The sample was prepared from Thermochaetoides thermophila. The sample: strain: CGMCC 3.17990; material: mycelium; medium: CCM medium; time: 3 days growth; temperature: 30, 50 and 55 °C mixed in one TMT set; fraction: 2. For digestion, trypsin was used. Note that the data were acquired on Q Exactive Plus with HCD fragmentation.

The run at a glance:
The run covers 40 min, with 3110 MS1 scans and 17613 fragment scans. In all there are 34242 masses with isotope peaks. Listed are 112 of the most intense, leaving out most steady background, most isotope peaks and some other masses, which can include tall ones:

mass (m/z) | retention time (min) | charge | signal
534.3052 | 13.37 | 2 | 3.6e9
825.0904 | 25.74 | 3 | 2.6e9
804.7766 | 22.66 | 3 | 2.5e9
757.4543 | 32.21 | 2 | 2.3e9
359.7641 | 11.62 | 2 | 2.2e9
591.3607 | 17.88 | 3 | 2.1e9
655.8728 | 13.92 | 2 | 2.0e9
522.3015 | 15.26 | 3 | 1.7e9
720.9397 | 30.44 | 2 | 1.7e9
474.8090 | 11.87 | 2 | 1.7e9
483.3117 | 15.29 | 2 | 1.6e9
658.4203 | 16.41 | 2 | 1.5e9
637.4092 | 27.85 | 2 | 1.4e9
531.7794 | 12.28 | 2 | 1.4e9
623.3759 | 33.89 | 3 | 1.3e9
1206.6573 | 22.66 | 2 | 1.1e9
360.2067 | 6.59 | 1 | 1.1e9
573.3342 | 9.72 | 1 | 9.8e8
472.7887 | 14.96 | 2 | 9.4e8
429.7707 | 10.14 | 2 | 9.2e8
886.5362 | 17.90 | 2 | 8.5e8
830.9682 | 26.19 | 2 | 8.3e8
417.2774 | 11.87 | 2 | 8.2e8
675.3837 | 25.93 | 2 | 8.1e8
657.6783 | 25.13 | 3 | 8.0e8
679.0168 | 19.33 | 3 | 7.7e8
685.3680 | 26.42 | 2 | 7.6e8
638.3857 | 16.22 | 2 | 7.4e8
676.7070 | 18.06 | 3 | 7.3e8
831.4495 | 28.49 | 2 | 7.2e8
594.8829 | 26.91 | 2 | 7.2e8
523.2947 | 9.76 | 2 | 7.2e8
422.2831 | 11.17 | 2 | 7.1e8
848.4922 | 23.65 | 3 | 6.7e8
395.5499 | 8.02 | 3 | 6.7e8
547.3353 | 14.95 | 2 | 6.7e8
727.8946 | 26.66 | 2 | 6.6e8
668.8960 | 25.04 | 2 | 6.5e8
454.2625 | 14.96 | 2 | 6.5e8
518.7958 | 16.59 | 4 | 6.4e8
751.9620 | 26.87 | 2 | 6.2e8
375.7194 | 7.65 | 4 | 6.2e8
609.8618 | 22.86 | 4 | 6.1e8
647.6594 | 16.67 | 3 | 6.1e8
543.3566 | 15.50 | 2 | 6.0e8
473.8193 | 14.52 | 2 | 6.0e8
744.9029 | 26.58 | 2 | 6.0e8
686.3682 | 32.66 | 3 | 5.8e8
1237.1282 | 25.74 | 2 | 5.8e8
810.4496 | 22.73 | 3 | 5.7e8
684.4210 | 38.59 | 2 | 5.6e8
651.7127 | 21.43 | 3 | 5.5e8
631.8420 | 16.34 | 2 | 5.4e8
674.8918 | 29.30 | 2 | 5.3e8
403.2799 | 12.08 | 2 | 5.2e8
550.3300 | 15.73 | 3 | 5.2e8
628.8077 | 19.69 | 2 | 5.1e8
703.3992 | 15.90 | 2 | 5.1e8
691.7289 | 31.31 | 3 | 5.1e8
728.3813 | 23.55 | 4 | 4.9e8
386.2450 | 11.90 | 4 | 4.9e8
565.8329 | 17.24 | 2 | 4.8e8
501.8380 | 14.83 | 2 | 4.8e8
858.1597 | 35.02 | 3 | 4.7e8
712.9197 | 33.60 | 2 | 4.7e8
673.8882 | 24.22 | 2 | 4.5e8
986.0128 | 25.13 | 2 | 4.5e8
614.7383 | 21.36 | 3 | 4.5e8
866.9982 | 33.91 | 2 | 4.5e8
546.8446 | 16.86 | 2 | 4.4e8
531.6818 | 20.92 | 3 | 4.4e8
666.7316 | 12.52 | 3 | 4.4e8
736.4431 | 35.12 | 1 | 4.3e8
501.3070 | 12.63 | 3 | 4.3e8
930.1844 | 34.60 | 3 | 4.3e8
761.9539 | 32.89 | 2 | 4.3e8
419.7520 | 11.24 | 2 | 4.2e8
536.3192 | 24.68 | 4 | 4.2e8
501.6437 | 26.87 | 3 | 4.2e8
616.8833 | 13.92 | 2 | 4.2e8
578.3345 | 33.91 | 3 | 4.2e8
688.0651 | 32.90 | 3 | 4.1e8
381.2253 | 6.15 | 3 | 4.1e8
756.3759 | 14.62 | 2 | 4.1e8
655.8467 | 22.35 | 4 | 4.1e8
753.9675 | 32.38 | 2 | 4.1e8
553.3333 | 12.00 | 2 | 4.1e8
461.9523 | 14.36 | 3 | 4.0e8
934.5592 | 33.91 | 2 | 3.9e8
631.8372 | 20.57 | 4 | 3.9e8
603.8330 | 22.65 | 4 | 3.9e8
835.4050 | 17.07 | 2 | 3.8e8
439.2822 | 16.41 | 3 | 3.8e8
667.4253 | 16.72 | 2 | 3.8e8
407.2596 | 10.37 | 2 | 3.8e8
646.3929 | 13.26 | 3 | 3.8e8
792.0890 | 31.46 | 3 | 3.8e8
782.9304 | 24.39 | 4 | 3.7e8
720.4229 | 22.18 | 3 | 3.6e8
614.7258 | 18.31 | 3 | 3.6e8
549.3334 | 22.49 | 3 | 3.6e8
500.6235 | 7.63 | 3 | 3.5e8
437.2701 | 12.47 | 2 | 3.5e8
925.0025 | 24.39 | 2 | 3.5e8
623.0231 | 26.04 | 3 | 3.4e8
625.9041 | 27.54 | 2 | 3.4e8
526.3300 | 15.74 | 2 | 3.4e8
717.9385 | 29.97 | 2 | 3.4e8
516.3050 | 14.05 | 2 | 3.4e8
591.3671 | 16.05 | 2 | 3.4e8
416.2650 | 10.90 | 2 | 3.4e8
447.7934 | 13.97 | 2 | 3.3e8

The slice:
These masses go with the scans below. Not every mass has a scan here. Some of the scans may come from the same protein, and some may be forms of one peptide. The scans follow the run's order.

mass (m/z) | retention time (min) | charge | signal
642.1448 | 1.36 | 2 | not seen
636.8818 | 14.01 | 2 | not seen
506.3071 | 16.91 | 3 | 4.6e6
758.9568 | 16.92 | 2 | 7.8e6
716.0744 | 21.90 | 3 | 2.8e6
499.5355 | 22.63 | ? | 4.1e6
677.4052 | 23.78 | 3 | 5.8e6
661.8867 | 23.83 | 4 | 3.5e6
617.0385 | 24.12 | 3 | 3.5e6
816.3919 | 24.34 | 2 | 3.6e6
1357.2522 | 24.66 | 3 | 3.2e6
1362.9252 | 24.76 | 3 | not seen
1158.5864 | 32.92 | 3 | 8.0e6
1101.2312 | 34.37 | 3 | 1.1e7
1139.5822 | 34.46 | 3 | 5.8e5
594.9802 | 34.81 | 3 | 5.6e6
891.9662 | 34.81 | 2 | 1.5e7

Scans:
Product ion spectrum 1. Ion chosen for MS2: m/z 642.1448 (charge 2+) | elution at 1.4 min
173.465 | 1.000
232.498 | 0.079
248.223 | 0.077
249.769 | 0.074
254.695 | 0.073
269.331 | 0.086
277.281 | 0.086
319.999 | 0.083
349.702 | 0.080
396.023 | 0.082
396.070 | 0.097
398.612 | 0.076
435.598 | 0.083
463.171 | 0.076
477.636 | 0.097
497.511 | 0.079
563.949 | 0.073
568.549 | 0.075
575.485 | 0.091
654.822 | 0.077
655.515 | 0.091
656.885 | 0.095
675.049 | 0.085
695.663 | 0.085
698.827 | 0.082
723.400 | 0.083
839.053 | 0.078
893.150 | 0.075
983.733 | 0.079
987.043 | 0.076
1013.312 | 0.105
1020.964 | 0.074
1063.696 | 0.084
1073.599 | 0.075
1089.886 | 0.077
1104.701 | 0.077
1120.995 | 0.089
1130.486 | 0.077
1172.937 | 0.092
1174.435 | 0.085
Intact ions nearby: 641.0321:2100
Putative peptide: no confident match

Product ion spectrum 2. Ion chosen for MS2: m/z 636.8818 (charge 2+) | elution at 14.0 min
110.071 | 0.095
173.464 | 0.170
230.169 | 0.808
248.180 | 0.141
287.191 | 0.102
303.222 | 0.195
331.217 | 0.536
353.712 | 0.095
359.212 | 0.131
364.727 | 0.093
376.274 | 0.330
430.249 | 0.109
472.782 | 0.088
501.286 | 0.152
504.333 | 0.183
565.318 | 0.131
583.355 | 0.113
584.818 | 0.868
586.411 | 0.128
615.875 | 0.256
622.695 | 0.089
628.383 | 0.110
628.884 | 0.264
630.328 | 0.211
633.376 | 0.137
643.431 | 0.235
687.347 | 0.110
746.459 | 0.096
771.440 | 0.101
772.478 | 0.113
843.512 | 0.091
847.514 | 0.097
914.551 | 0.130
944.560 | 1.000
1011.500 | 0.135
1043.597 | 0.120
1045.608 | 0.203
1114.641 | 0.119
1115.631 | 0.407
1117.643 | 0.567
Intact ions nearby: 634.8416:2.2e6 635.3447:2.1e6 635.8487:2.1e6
Putative peptide: [TMT6plex]-EAAEGPLK[TMT6plex] (confident, 99%)
Source protein: Glyceraldehyde-3-phosphate dehydrogenase (CTHT_0004880, G0RXZ8, Chaetomium thermophilum)
Marked peaks: 230.169 (intact tag), 331.217 (a1), 359.212 (b1), 376.274 (y1), 430.249 (b2), 501.286 (b3), 586.411 (y3), 630.328 (b4), 643.431 (y4), 687.347 (b5), 772.478 (y5), 843.512 (y6), 914.551 (y7)

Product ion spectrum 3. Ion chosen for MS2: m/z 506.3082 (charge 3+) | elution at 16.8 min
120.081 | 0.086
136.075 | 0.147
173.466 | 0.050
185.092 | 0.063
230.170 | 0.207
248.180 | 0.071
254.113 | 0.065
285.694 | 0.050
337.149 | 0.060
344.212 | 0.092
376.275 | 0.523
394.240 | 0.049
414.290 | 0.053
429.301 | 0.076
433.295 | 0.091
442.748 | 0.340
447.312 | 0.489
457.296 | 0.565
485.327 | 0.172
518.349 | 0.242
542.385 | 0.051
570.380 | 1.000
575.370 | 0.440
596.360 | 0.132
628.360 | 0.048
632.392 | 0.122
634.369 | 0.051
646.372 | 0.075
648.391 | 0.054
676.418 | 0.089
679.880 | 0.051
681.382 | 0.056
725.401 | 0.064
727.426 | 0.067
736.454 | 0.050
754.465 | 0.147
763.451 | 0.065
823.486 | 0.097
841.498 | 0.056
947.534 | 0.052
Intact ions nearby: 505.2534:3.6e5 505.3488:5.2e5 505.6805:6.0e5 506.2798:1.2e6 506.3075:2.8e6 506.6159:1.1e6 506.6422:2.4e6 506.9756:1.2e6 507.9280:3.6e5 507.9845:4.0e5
Putative peptide: [TMT6plex]-NIIPSSTGAAK[TMT6plex] (confident, 99%)
Source protein: Glyceraldehyde-3-phosphate dehydrogenase (CTHT_0004880, G0RXZ8, Chaetomium thermophilum)
Marked peaks: 185.092 (PS internal), 230.170 (intact tag), 344.212 (b1), 376.275 (y1), 429.301 (a2), 447.312 (y2), 457.296 (b2), 518.349 (y3), 542.385 (a3), 570.380 (b3), 575.370 (y4), 676.418 (y5), 736.454 (b5-H2O), 754.465 (b5), 763.451 (y6), 823.486 (b6-H2O), 841.498 (b6), 947.534 (y8)

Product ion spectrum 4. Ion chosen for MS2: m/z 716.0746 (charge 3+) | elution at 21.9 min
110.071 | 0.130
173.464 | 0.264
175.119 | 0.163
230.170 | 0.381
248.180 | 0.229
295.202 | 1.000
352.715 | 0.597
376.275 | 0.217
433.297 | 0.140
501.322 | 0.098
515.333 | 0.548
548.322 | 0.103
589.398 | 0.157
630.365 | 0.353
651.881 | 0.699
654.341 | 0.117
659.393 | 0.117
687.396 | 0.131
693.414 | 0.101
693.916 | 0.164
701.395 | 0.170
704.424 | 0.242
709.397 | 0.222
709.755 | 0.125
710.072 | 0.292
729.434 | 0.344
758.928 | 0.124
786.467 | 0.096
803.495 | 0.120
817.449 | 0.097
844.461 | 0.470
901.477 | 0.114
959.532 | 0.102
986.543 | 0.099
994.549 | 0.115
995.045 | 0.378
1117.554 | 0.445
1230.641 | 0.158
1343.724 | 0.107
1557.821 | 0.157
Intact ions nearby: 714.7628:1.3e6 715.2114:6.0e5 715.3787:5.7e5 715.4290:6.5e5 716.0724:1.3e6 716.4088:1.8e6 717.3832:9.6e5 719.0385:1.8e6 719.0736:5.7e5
Putative peptide: [TMT6plex]-GTIEVDGTDLIVN[Deamidated]GK[TMT6plex]R (confident, 99%)
Source protein: Glyceraldehyde-3-phosphate dehydrogenase (CTHT_0004880, G0RXZ8, Chaetomium thermophilum)
Marked peaks: 175.119 (y1), 230.170 (intact tag), 295.202 (y3^2), 352.715 (y4^2), 501.322 (b3), 515.333 (y7^2), 589.398 (y3), 630.365 (b4), 651.881 (y10^2), 687.396 (y4-NH3), 704.424 (y4), 709.397 (y11^2), 710.072 (prec-H2O^3), 729.434 (b5), 758.928 (y12^2), 786.467 (y5-NH3), 803.495 (y5), 844.461 (b6), 901.477 (b7), 986.543 (b15^2), 1117.554 (b9), 1230.641 (b10), 1343.724 (b11), 1557.821 (b13)

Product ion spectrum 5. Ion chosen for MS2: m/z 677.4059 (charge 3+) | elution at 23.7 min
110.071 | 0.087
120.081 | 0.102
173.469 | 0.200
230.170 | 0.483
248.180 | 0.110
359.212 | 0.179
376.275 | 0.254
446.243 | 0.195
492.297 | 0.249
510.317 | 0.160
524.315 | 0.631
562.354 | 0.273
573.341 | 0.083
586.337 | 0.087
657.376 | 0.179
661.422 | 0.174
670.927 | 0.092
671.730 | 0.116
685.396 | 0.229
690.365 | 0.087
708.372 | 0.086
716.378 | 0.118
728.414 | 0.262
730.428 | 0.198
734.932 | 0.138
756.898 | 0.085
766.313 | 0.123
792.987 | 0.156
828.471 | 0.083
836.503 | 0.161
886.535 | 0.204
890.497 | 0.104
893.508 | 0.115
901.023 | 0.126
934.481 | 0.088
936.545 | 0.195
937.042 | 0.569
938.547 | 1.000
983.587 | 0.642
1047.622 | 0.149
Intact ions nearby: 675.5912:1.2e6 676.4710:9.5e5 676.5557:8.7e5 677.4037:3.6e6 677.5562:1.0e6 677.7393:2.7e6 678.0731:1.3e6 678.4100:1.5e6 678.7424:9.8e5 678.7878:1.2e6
Putative peptide: [TMT6plex]-ESPFK[TMT6plex]PPQVWK[TMT6plex] (confident, 99%)
Source protein: Dolichyl-diphosphooligosaccharide--protein glycosyltransferase subunit 1 (CTHT_0057180, G0SCG8, Chaetomium thermophilum)
Marked peaks: 120.081 (F immonium), 230.170 (intact tag), 359.212 (b1), 376.275 (y1), 446.243 (b2), 492.297 (y6^2), 524.315 (b5^2), 562.354 (y2), 661.422 (y3), 670.927 (y7^2), 671.730 (prec-NH3^3), 685.396 (b8^2), 690.365 (b4), 734.932 (b9^2), 792.987 (y9^2), 836.503 (y10^2), 886.535 (y5), 983.587 (y6), 1047.622 (b5)

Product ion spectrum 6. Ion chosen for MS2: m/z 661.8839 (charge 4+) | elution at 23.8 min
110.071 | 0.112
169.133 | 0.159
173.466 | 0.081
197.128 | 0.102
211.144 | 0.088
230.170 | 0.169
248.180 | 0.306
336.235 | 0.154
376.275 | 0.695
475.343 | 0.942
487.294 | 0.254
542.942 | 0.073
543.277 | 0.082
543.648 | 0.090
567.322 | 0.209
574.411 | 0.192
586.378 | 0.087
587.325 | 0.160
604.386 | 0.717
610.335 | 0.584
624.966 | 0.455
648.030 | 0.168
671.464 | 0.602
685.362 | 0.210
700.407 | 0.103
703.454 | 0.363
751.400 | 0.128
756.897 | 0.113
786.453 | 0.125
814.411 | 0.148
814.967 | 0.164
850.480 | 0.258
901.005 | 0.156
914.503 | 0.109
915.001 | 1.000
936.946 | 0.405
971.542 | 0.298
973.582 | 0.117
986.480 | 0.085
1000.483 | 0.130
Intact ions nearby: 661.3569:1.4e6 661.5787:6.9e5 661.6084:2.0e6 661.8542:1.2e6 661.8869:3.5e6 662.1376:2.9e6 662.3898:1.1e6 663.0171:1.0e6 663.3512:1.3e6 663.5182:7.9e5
Putative peptide: [TMT6plex]-DRK[TMT6plex]DPTVGPFGAELVEVK[TMT6plex] (confident, 99%)
Source protein: Dolichyl-diphosphooligosaccharide--protein glycosyltransferase subunit 1 (CTHT_0057180, G0SCG8, Chaetomium thermophilum)
Marked peaks: 230.170 (intact tag), 376.275 (y1), 475.343 (y2), 487.294 (b4^2), 543.648 (b11^3), 567.322 (b12^3), 586.378 (y3-H2O), 604.386 (y3), 610.335 (b13^3), 648.030 (b14^3), 703.454 (y4), 786.453 (b10^2), 814.967 (b11^2), 850.480 (b12^2), 915.001 (b13^2), 971.542 (b14^2), 973.582 (b4)

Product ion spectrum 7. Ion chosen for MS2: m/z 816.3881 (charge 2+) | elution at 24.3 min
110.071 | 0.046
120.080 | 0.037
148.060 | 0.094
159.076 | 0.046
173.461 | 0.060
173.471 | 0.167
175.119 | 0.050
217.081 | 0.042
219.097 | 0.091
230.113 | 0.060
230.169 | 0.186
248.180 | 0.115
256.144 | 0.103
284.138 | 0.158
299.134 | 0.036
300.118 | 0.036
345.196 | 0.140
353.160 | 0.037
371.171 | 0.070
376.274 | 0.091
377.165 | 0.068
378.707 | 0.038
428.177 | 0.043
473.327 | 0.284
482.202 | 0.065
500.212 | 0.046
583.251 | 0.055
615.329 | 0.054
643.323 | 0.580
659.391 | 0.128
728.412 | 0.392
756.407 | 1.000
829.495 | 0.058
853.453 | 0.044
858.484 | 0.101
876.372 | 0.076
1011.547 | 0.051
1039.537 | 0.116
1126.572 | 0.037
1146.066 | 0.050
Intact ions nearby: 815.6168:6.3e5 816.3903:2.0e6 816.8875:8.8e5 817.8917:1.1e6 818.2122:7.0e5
Putative peptide: [TMT6plex]-DPSNIPWSETGAE (confident, 99%)
Source protein: Glyceraldehyde-3-phosphate dehydrogenase (CTHT_0004880, G0RXZ8, Chaetomium thermophilum)
Marked peaks: 148.060 (y1), 159.076 (TG internal), 217.081 (SE internal), 219.097 (y2), 230.113 (TGA internal), 230.169 (intact tag), 256.144 (PW-CO internal), 284.138 (PW internal), 299.134 (PSN internal), 345.196 (b1), 353.160 (PWS-H2O internal), 371.171 (PWS internal), 377.165 (y4), 500.212 (PWSE internal), 615.329 (a4), 643.323 (b4), 728.412 (a5), 756.407 (b5), 853.453 (b6), 876.372 (y8), 1011.547 (a7), 1039.537 (b7), 1126.572 (b8)

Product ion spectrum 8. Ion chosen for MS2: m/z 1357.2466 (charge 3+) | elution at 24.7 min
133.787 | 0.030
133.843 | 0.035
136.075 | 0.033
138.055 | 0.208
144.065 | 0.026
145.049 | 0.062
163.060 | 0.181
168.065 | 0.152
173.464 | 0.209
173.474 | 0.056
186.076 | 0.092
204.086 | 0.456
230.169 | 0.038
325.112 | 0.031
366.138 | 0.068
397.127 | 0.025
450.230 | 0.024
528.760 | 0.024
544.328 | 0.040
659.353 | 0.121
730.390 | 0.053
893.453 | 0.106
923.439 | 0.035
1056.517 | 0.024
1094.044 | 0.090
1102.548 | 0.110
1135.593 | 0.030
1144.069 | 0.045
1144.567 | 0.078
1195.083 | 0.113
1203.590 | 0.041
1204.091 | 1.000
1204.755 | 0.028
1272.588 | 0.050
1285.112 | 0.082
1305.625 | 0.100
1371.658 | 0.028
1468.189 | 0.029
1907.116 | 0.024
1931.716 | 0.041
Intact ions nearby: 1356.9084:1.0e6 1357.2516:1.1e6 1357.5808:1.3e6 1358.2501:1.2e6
Putative peptide: [TMT6plex]-AGSVDAYYTDVIGN[Glycan:HexNAc2Hex9]VSTSR isolated at M+1 (fairly confident, 90%)
Source protein: Dolichyl-diphosphooligosaccharide--protein glycosyltransferase subunit 1 (CTHT_0057180, G0SCG8, Chaetomium thermophilum)
Marked peaks: 136.075 (Y immonium), 138.055 (HexNAc fragment oxonium), 144.065 (HexNAc fragment oxonium), 168.065 (HexNAc-2H2O oxonium), 186.076 (HexNAc-H2O oxonium), 204.086 (HexNAc oxonium), 230.169 (intact tag), 366.138 (HexHexNAc oxonium), 450.230 (y4), 544.328 (b4), 659.353 (b5), 730.390 (b6), 893.453 (b7), 1056.517 (b8), 1102.548 (Y0^2), 1204.091 (Y1^2), 1272.588 (b10), 1305.625 (Y2^2), 1371.658 (b11)

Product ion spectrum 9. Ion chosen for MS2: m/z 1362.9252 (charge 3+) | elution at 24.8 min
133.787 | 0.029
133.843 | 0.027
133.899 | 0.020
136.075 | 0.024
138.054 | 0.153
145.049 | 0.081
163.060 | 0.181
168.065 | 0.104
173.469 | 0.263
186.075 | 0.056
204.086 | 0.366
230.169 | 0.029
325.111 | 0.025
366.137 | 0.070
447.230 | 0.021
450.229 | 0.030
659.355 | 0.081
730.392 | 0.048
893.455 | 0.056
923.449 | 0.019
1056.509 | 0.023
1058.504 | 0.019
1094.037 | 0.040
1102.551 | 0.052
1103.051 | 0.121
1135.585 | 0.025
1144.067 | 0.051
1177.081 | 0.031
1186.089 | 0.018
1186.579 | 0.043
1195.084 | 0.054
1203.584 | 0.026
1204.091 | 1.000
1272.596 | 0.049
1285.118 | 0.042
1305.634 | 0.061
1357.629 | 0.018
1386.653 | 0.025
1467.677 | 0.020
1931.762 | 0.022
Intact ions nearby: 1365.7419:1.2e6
Putative peptide: [TMT6plex]-AGSVDAYYTDVIGNVSTSR, glycosylated (about 1882 Da of glycan, composition uncertain), taking the precursor as the M+1 isotope peak (fairly confident, 90%)
Source protein: Dolichyl-diphosphooligosaccharide--protein glycosyltransferase subunit 1 (CTHT_0057180, G0SCG8, Chaetomium thermophilum)
Marked peaks: 136.075 (Y immonium), 138.054 (HexNAc fragment oxonium), 168.065 (HexNAc-2H2O oxonium), 186.075 (HexNAc-H2O oxonium), 204.086 (HexNAc oxonium), 230.169 (intact tag), 366.137 (HexHexNAc oxonium), 450.229 (y4), 659.355 (b5), 730.392 (b6), 893.455 (b7), 1056.509 (b8), 1102.551 (Y0^2), 1103.051 (Y0^2 13C), 1204.091 (Y1^2), 1272.596 (b10), 1305.634 (Y2^2), 1386.653 (Y3^2), 1467.677 (Y4^2)

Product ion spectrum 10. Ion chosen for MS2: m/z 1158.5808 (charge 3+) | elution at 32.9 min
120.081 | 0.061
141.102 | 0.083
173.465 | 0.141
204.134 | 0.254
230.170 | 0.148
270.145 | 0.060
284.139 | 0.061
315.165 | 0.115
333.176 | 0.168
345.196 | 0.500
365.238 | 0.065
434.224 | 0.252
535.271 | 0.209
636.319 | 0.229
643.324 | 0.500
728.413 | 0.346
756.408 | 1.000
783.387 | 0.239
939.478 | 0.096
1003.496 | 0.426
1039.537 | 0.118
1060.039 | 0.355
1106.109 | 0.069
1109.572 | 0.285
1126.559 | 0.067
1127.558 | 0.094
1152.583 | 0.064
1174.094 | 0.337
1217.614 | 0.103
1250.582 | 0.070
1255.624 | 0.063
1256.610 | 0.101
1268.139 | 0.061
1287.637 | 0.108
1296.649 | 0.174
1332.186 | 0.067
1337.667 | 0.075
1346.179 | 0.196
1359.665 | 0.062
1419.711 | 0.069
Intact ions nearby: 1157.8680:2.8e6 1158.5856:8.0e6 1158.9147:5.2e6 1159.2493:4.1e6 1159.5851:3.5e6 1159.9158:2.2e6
Putative peptide: [TMT6plex]-DPSNIPWSETGAEYIVESTGVFTTTE[Carbamidomethyl]K[TMT6plex] (doubtful, 15%); alternatively [TMT6plex]-DPSNIPWSETGAE[Carbamidomethyl]YIVESTGVFTTTEK[TMT6plex] (doubtful, 10%); alternatively [TMT6plex]-DPSNIPWSETGAEYIVE[Carbamidomethyl]STGVFTTTEK[TMT6plex] (doubtful, 10%)
Too few site-determining ions to place the modification firmly.
Source protein: Glyceraldehyde-3-phosphate dehydrogenase (CTHT_0004880, G0RXZ8, Chaetomium thermophilum), if the peptide is right
Marked peaks, taking the likeliest candidate: 120.081 (F immonium), 230.170 (intact tag), 315.165 (SNI internal), 345.196 (b1), 643.324 (b4), 728.413 (a5), 756.408 (b5), 1039.537 (b7), 1126.559 (b8), 1127.558 (b8 13C), 1152.583 (prec-H2O^3), 1359.665 (y22^2)

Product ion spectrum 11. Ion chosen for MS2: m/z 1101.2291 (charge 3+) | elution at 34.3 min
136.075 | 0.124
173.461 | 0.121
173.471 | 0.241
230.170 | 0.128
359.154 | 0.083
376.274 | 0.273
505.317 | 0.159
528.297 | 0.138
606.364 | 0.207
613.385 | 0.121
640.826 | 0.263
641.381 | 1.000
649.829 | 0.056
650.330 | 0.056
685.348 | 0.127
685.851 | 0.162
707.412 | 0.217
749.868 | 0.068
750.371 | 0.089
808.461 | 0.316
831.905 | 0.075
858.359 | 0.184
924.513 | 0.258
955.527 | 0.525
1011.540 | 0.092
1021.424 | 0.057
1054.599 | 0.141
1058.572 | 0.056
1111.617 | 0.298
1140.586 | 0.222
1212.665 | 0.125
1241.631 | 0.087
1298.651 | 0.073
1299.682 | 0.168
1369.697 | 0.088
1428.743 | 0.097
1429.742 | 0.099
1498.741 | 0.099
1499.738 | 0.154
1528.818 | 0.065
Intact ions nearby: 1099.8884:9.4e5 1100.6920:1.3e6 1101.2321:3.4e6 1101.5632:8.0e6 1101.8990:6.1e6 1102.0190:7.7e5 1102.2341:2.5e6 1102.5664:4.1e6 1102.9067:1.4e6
Putative peptide: [TMT6plex]-PSNIPWSETGAEYIVESTGVFTTTEK[TMT6plex] (confident, 99%)
Source protein: Glyceraldehyde-3-phosphate dehydrogenase (CTHT_0004880, G0RXZ8, Chaetomium thermophilum)
Marked peaks: 136.075 (Y immonium), 230.170 (intact tag), 359.154 (ETGA internal), 376.274 (y1), 505.317 (y2), 528.297 (b3), 606.364 (y3), 613.385 (a4), 641.381 (b4), 707.412 (y4), 808.461 (y5), 924.513 (b6), 955.527 (y6), 1011.540 (b7), 1054.599 (y7), 1111.617 (y8), 1140.586 (b8), 1212.665 (y9), 1241.631 (b9), 1298.651 (b10), 1369.697 (b11), 1428.743 (y11), 1429.742 (y11 13C), 1498.741 (b12), 1499.738 (b12 13C)

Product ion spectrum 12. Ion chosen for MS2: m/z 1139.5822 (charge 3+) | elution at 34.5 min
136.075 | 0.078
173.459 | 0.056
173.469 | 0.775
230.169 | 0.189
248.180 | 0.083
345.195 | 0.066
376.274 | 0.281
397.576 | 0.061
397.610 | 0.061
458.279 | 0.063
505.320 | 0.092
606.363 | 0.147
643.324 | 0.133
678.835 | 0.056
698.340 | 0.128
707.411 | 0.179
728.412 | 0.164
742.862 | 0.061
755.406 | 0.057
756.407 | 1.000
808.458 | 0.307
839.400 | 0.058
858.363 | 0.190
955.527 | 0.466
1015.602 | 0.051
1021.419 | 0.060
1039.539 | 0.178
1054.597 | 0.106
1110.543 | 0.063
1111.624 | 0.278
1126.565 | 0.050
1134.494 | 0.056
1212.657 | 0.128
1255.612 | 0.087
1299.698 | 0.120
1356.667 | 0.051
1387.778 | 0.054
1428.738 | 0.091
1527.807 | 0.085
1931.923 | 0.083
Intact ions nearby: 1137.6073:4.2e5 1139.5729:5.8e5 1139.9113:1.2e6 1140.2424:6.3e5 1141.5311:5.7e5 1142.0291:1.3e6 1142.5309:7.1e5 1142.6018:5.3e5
Compared with scan 11, this peptide measures about 115.06 Da heavier. Shared peaks include scan 11's y3, y4, y5, y6, y7, y8, y9 and y11. Moved by the same mass: scan 11's b9 to 1356.667 (b10 here).
Putative peptide: [TMT6plex]-DPSNIPWSETGAEYIVESTGVFTTTEK[TMT6plex] (fairly confident, 90%)
Source protein: Glyceraldehyde-3-phosphate dehydrogenase (CTHT_0004880, G0RXZ8, Chaetomium thermophilum)
Marked peaks: 136.075 (Y immonium), 230.169 (intact tag), 345.195 (b1), 376.274 (y1), 505.320 (y2), 606.363 (y3), 643.324 (b4), 707.411 (y4), 728.412 (a5), 755.406 (y12-H2O^2), 756.407 (b5), 808.458 (y5), 955.527 (y6), 1039.539 (b7), 1054.597 (y7), 1111.624 (y8), 1126.565 (b8), 1212.657 (y9), 1255.612 (b9), 1299.698 (y10), 1356.667 (b10), 1428.738 (y11), 1527.807 (y12)

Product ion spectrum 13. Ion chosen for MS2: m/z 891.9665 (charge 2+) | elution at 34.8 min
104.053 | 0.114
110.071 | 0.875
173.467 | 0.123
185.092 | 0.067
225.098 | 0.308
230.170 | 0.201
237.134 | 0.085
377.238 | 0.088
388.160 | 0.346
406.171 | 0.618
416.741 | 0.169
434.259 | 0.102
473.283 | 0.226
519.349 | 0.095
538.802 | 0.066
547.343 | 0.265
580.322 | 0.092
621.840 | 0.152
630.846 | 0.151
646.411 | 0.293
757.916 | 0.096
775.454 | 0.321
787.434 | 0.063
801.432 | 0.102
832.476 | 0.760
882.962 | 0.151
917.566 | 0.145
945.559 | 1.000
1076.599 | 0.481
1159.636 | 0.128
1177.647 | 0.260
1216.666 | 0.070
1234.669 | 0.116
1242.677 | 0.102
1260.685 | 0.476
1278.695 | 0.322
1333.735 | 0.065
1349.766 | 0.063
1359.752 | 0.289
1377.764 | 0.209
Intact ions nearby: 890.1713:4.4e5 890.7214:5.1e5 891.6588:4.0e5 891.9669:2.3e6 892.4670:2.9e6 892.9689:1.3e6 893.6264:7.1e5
Putative peptide: [TMT6plex]-FGIVEGLMTTVHSY (confident, 99%)
Source protein: Glyceraldehyde-3-phosphate dehydrogenase (CTHT_0004880, G0RXZ8, Chaetomium thermophilum)
Marked peaks: 104.053 (M immonium), 110.071 (H immonium), 225.098 (HS internal), 230.170 (intact tag), 237.134 (VH internal), 377.238 (b1), 388.160 (y3-H2O), 406.171 (y3), 434.259 (b2), 519.349 (a3), 547.343 (b3), 646.411 (b4), 757.916 (b12^2), 775.454 (b5), 801.432 (b13^2), 832.476 (b6), 882.962 (prec-H2O^2), 917.566 (a7), 945.559 (b7), 1076.599 (b8), 1159.636 (b9-H2O), 1177.647 (b9), 1260.685 (b10-H2O), 1278.695 (b10), 1349.766 (a11), 1359.752 (b11-H2O), 1377.764 (b11)

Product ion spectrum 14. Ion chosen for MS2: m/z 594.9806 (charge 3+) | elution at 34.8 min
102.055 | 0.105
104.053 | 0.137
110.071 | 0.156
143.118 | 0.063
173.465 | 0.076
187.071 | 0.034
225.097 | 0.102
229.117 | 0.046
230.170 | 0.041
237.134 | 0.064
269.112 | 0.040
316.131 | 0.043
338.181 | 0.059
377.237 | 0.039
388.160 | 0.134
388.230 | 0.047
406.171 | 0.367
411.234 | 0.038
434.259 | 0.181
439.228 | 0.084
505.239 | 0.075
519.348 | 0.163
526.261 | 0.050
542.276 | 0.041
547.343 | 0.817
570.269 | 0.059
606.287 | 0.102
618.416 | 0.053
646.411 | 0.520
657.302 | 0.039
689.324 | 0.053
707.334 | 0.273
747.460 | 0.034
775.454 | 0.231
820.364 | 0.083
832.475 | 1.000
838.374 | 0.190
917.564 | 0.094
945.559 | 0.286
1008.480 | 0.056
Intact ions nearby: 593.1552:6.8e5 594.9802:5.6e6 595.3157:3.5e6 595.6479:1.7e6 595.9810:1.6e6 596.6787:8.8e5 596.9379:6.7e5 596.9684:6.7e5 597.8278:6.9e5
Same neutral mass as scan 13, at another charge and at about the same time. The peaks in common include that scan's b1, b2, b3, b4, b5, b6, b7 and y3.
Putative peptide: [TMT6plex]-FGIVEGLMTTVHSY (confident, 99%)
Source protein: Glyceraldehyde-3-phosphate dehydrogenase (CTHT_0004880, G0RXZ8, Chaetomium thermophilum)
Marked peaks: 102.055 (E immonium), 104.053 (M immonium), 110.071 (H immonium), 187.071 (EG internal), 225.097 (HS internal), 229.117 (VE internal), 230.170 (intact tag), 237.134 (VH internal), 269.112 (y2), 338.181 (TVH internal), 377.237 (b1), 388.160 (y3-H2O), 406.171 (y3), 434.259 (b2), 439.228 (TTVH internal), 505.239 (y4), 519.348 (a3), 547.343 (b3), 606.287 (y5), 618.416 (a4), 646.411 (b4), 689.324 (y6-H2O), 707.334 (y6), 747.460 (a5), 775.454 (b5), 820.364 (y7-H2O), 832.475 (b6), 838.374 (y7), 917.564 (a7), 945.559 (b7), 1008.480 (y9)

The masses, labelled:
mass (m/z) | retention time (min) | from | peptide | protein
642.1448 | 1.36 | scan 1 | unknown | -
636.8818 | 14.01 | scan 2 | [TMT6plex]-EAAEGPLK[TMT6plex] | Glyceraldehyde-3-phosphate dehydrogenase (G0RXZ8)
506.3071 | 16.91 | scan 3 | [TMT6plex]-NIIPSSTGAAK[TMT6plex] | Glyceraldehyde-3-phosphate dehydrogenase (G0RXZ8)
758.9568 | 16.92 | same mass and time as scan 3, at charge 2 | [TMT6plex]-NIIPSSTGAAK[TMT6plex] | Glyceraldehyde-3-phosphate dehydrogenase (G0RXZ8)
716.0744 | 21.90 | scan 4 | [TMT6plex]-GTIEVDGTDLIVN[Deamidated]GK[TMT6plex]R | Glyceraldehyde-3-phosphate dehydrogenase (G0RXZ8)
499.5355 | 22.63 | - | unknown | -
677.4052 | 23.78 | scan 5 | [TMT6plex]-ESPFK[TMT6plex]PPQVWK[TMT6plex] | Dolichyl-diphosphooligosaccharide--protein glycosyltransferase subunit 1 (G0SCG8)
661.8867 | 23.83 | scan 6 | [TMT6plex]-DRK[TMT6plex]DPTVGPFGAELVEVK[TMT6plex] | Dolichyl-diphosphooligosaccharide--protein glycosyltransferase subunit 1 (G0SCG8)
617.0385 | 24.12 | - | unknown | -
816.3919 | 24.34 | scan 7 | [TMT6plex]-DPSNIPWSETGAE | Glyceraldehyde-3-phosphate dehydrogenase (G0RXZ8)
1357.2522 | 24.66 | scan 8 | [TMT6plex]-AGSVDAYYTDVIGN[Glycan:HexNAc2Hex9]VSTSR isolated at M+1 | Dolichyl-diphosphooligosaccharide--protein glycosyltransferase subunit 1 (G0SCG8)
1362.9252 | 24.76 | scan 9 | [TMT6plex]-AGSVDAYYTDVIGNVSTSR, glycosylated (about 1882 Da of glycan, composition uncertain), taking the precursor as the M+1 isotope peak | Dolichyl-diphosphooligosaccharide--protein glycosyltransferase subunit 1 (G0SCG8)
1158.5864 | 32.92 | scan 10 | [TMT6plex]-DPSNIPWSETGAEYIVESTGVFTTTE[Carbamidomethyl]K[TMT6plex] (only a guess) | Glyceraldehyde-3-phosphate dehydrogenase (G0RXZ8), if the peptide is right
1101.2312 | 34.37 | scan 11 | [TMT6plex]-PSNIPWSETGAEYIVESTGVFTTTEK[TMT6plex] | Glyceraldehyde-3-phosphate dehydrogenase (G0RXZ8)
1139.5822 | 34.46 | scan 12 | [TMT6plex]-DPSNIPWSETGAEYIVESTGVFTTTEK[TMT6plex] | Glyceraldehyde-3-phosphate dehydrogenase (G0RXZ8)
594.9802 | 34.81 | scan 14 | [TMT6plex]-FGIVEGLMTTVHSY | Glyceraldehyde-3-phosphate dehydrogenase (G0RXZ8)
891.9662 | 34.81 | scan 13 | [TMT6plex]-FGIVEGLMTTVHSY | Glyceraldehyde-3-phosphate dehydrogenase (G0RXZ8)

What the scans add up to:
- Scans 2, 3, 4, 7, 11, 12, 13 and 14: 7 peptides of Glyceraldehyde-3-phosphate dehydrogenase (CTHT_0004880, G0RXZ8, Chaetomium thermophilum). These scans cover residues 57-72, 80-106, 167-180, 204-214 and 263-270 of its 338 residues. Scan 10 may belong here too.
- Scans 5, 6, 8 and 9: 3 peptides of Dolichyl-diphosphooligosaccharide--protein glycosyltransferase subunit 1 (CTHT_0057180, G0SCG8, Chaetomium thermophilum). These scans cover residues 23-33, 86-103 and 294-312 of its 487 residues.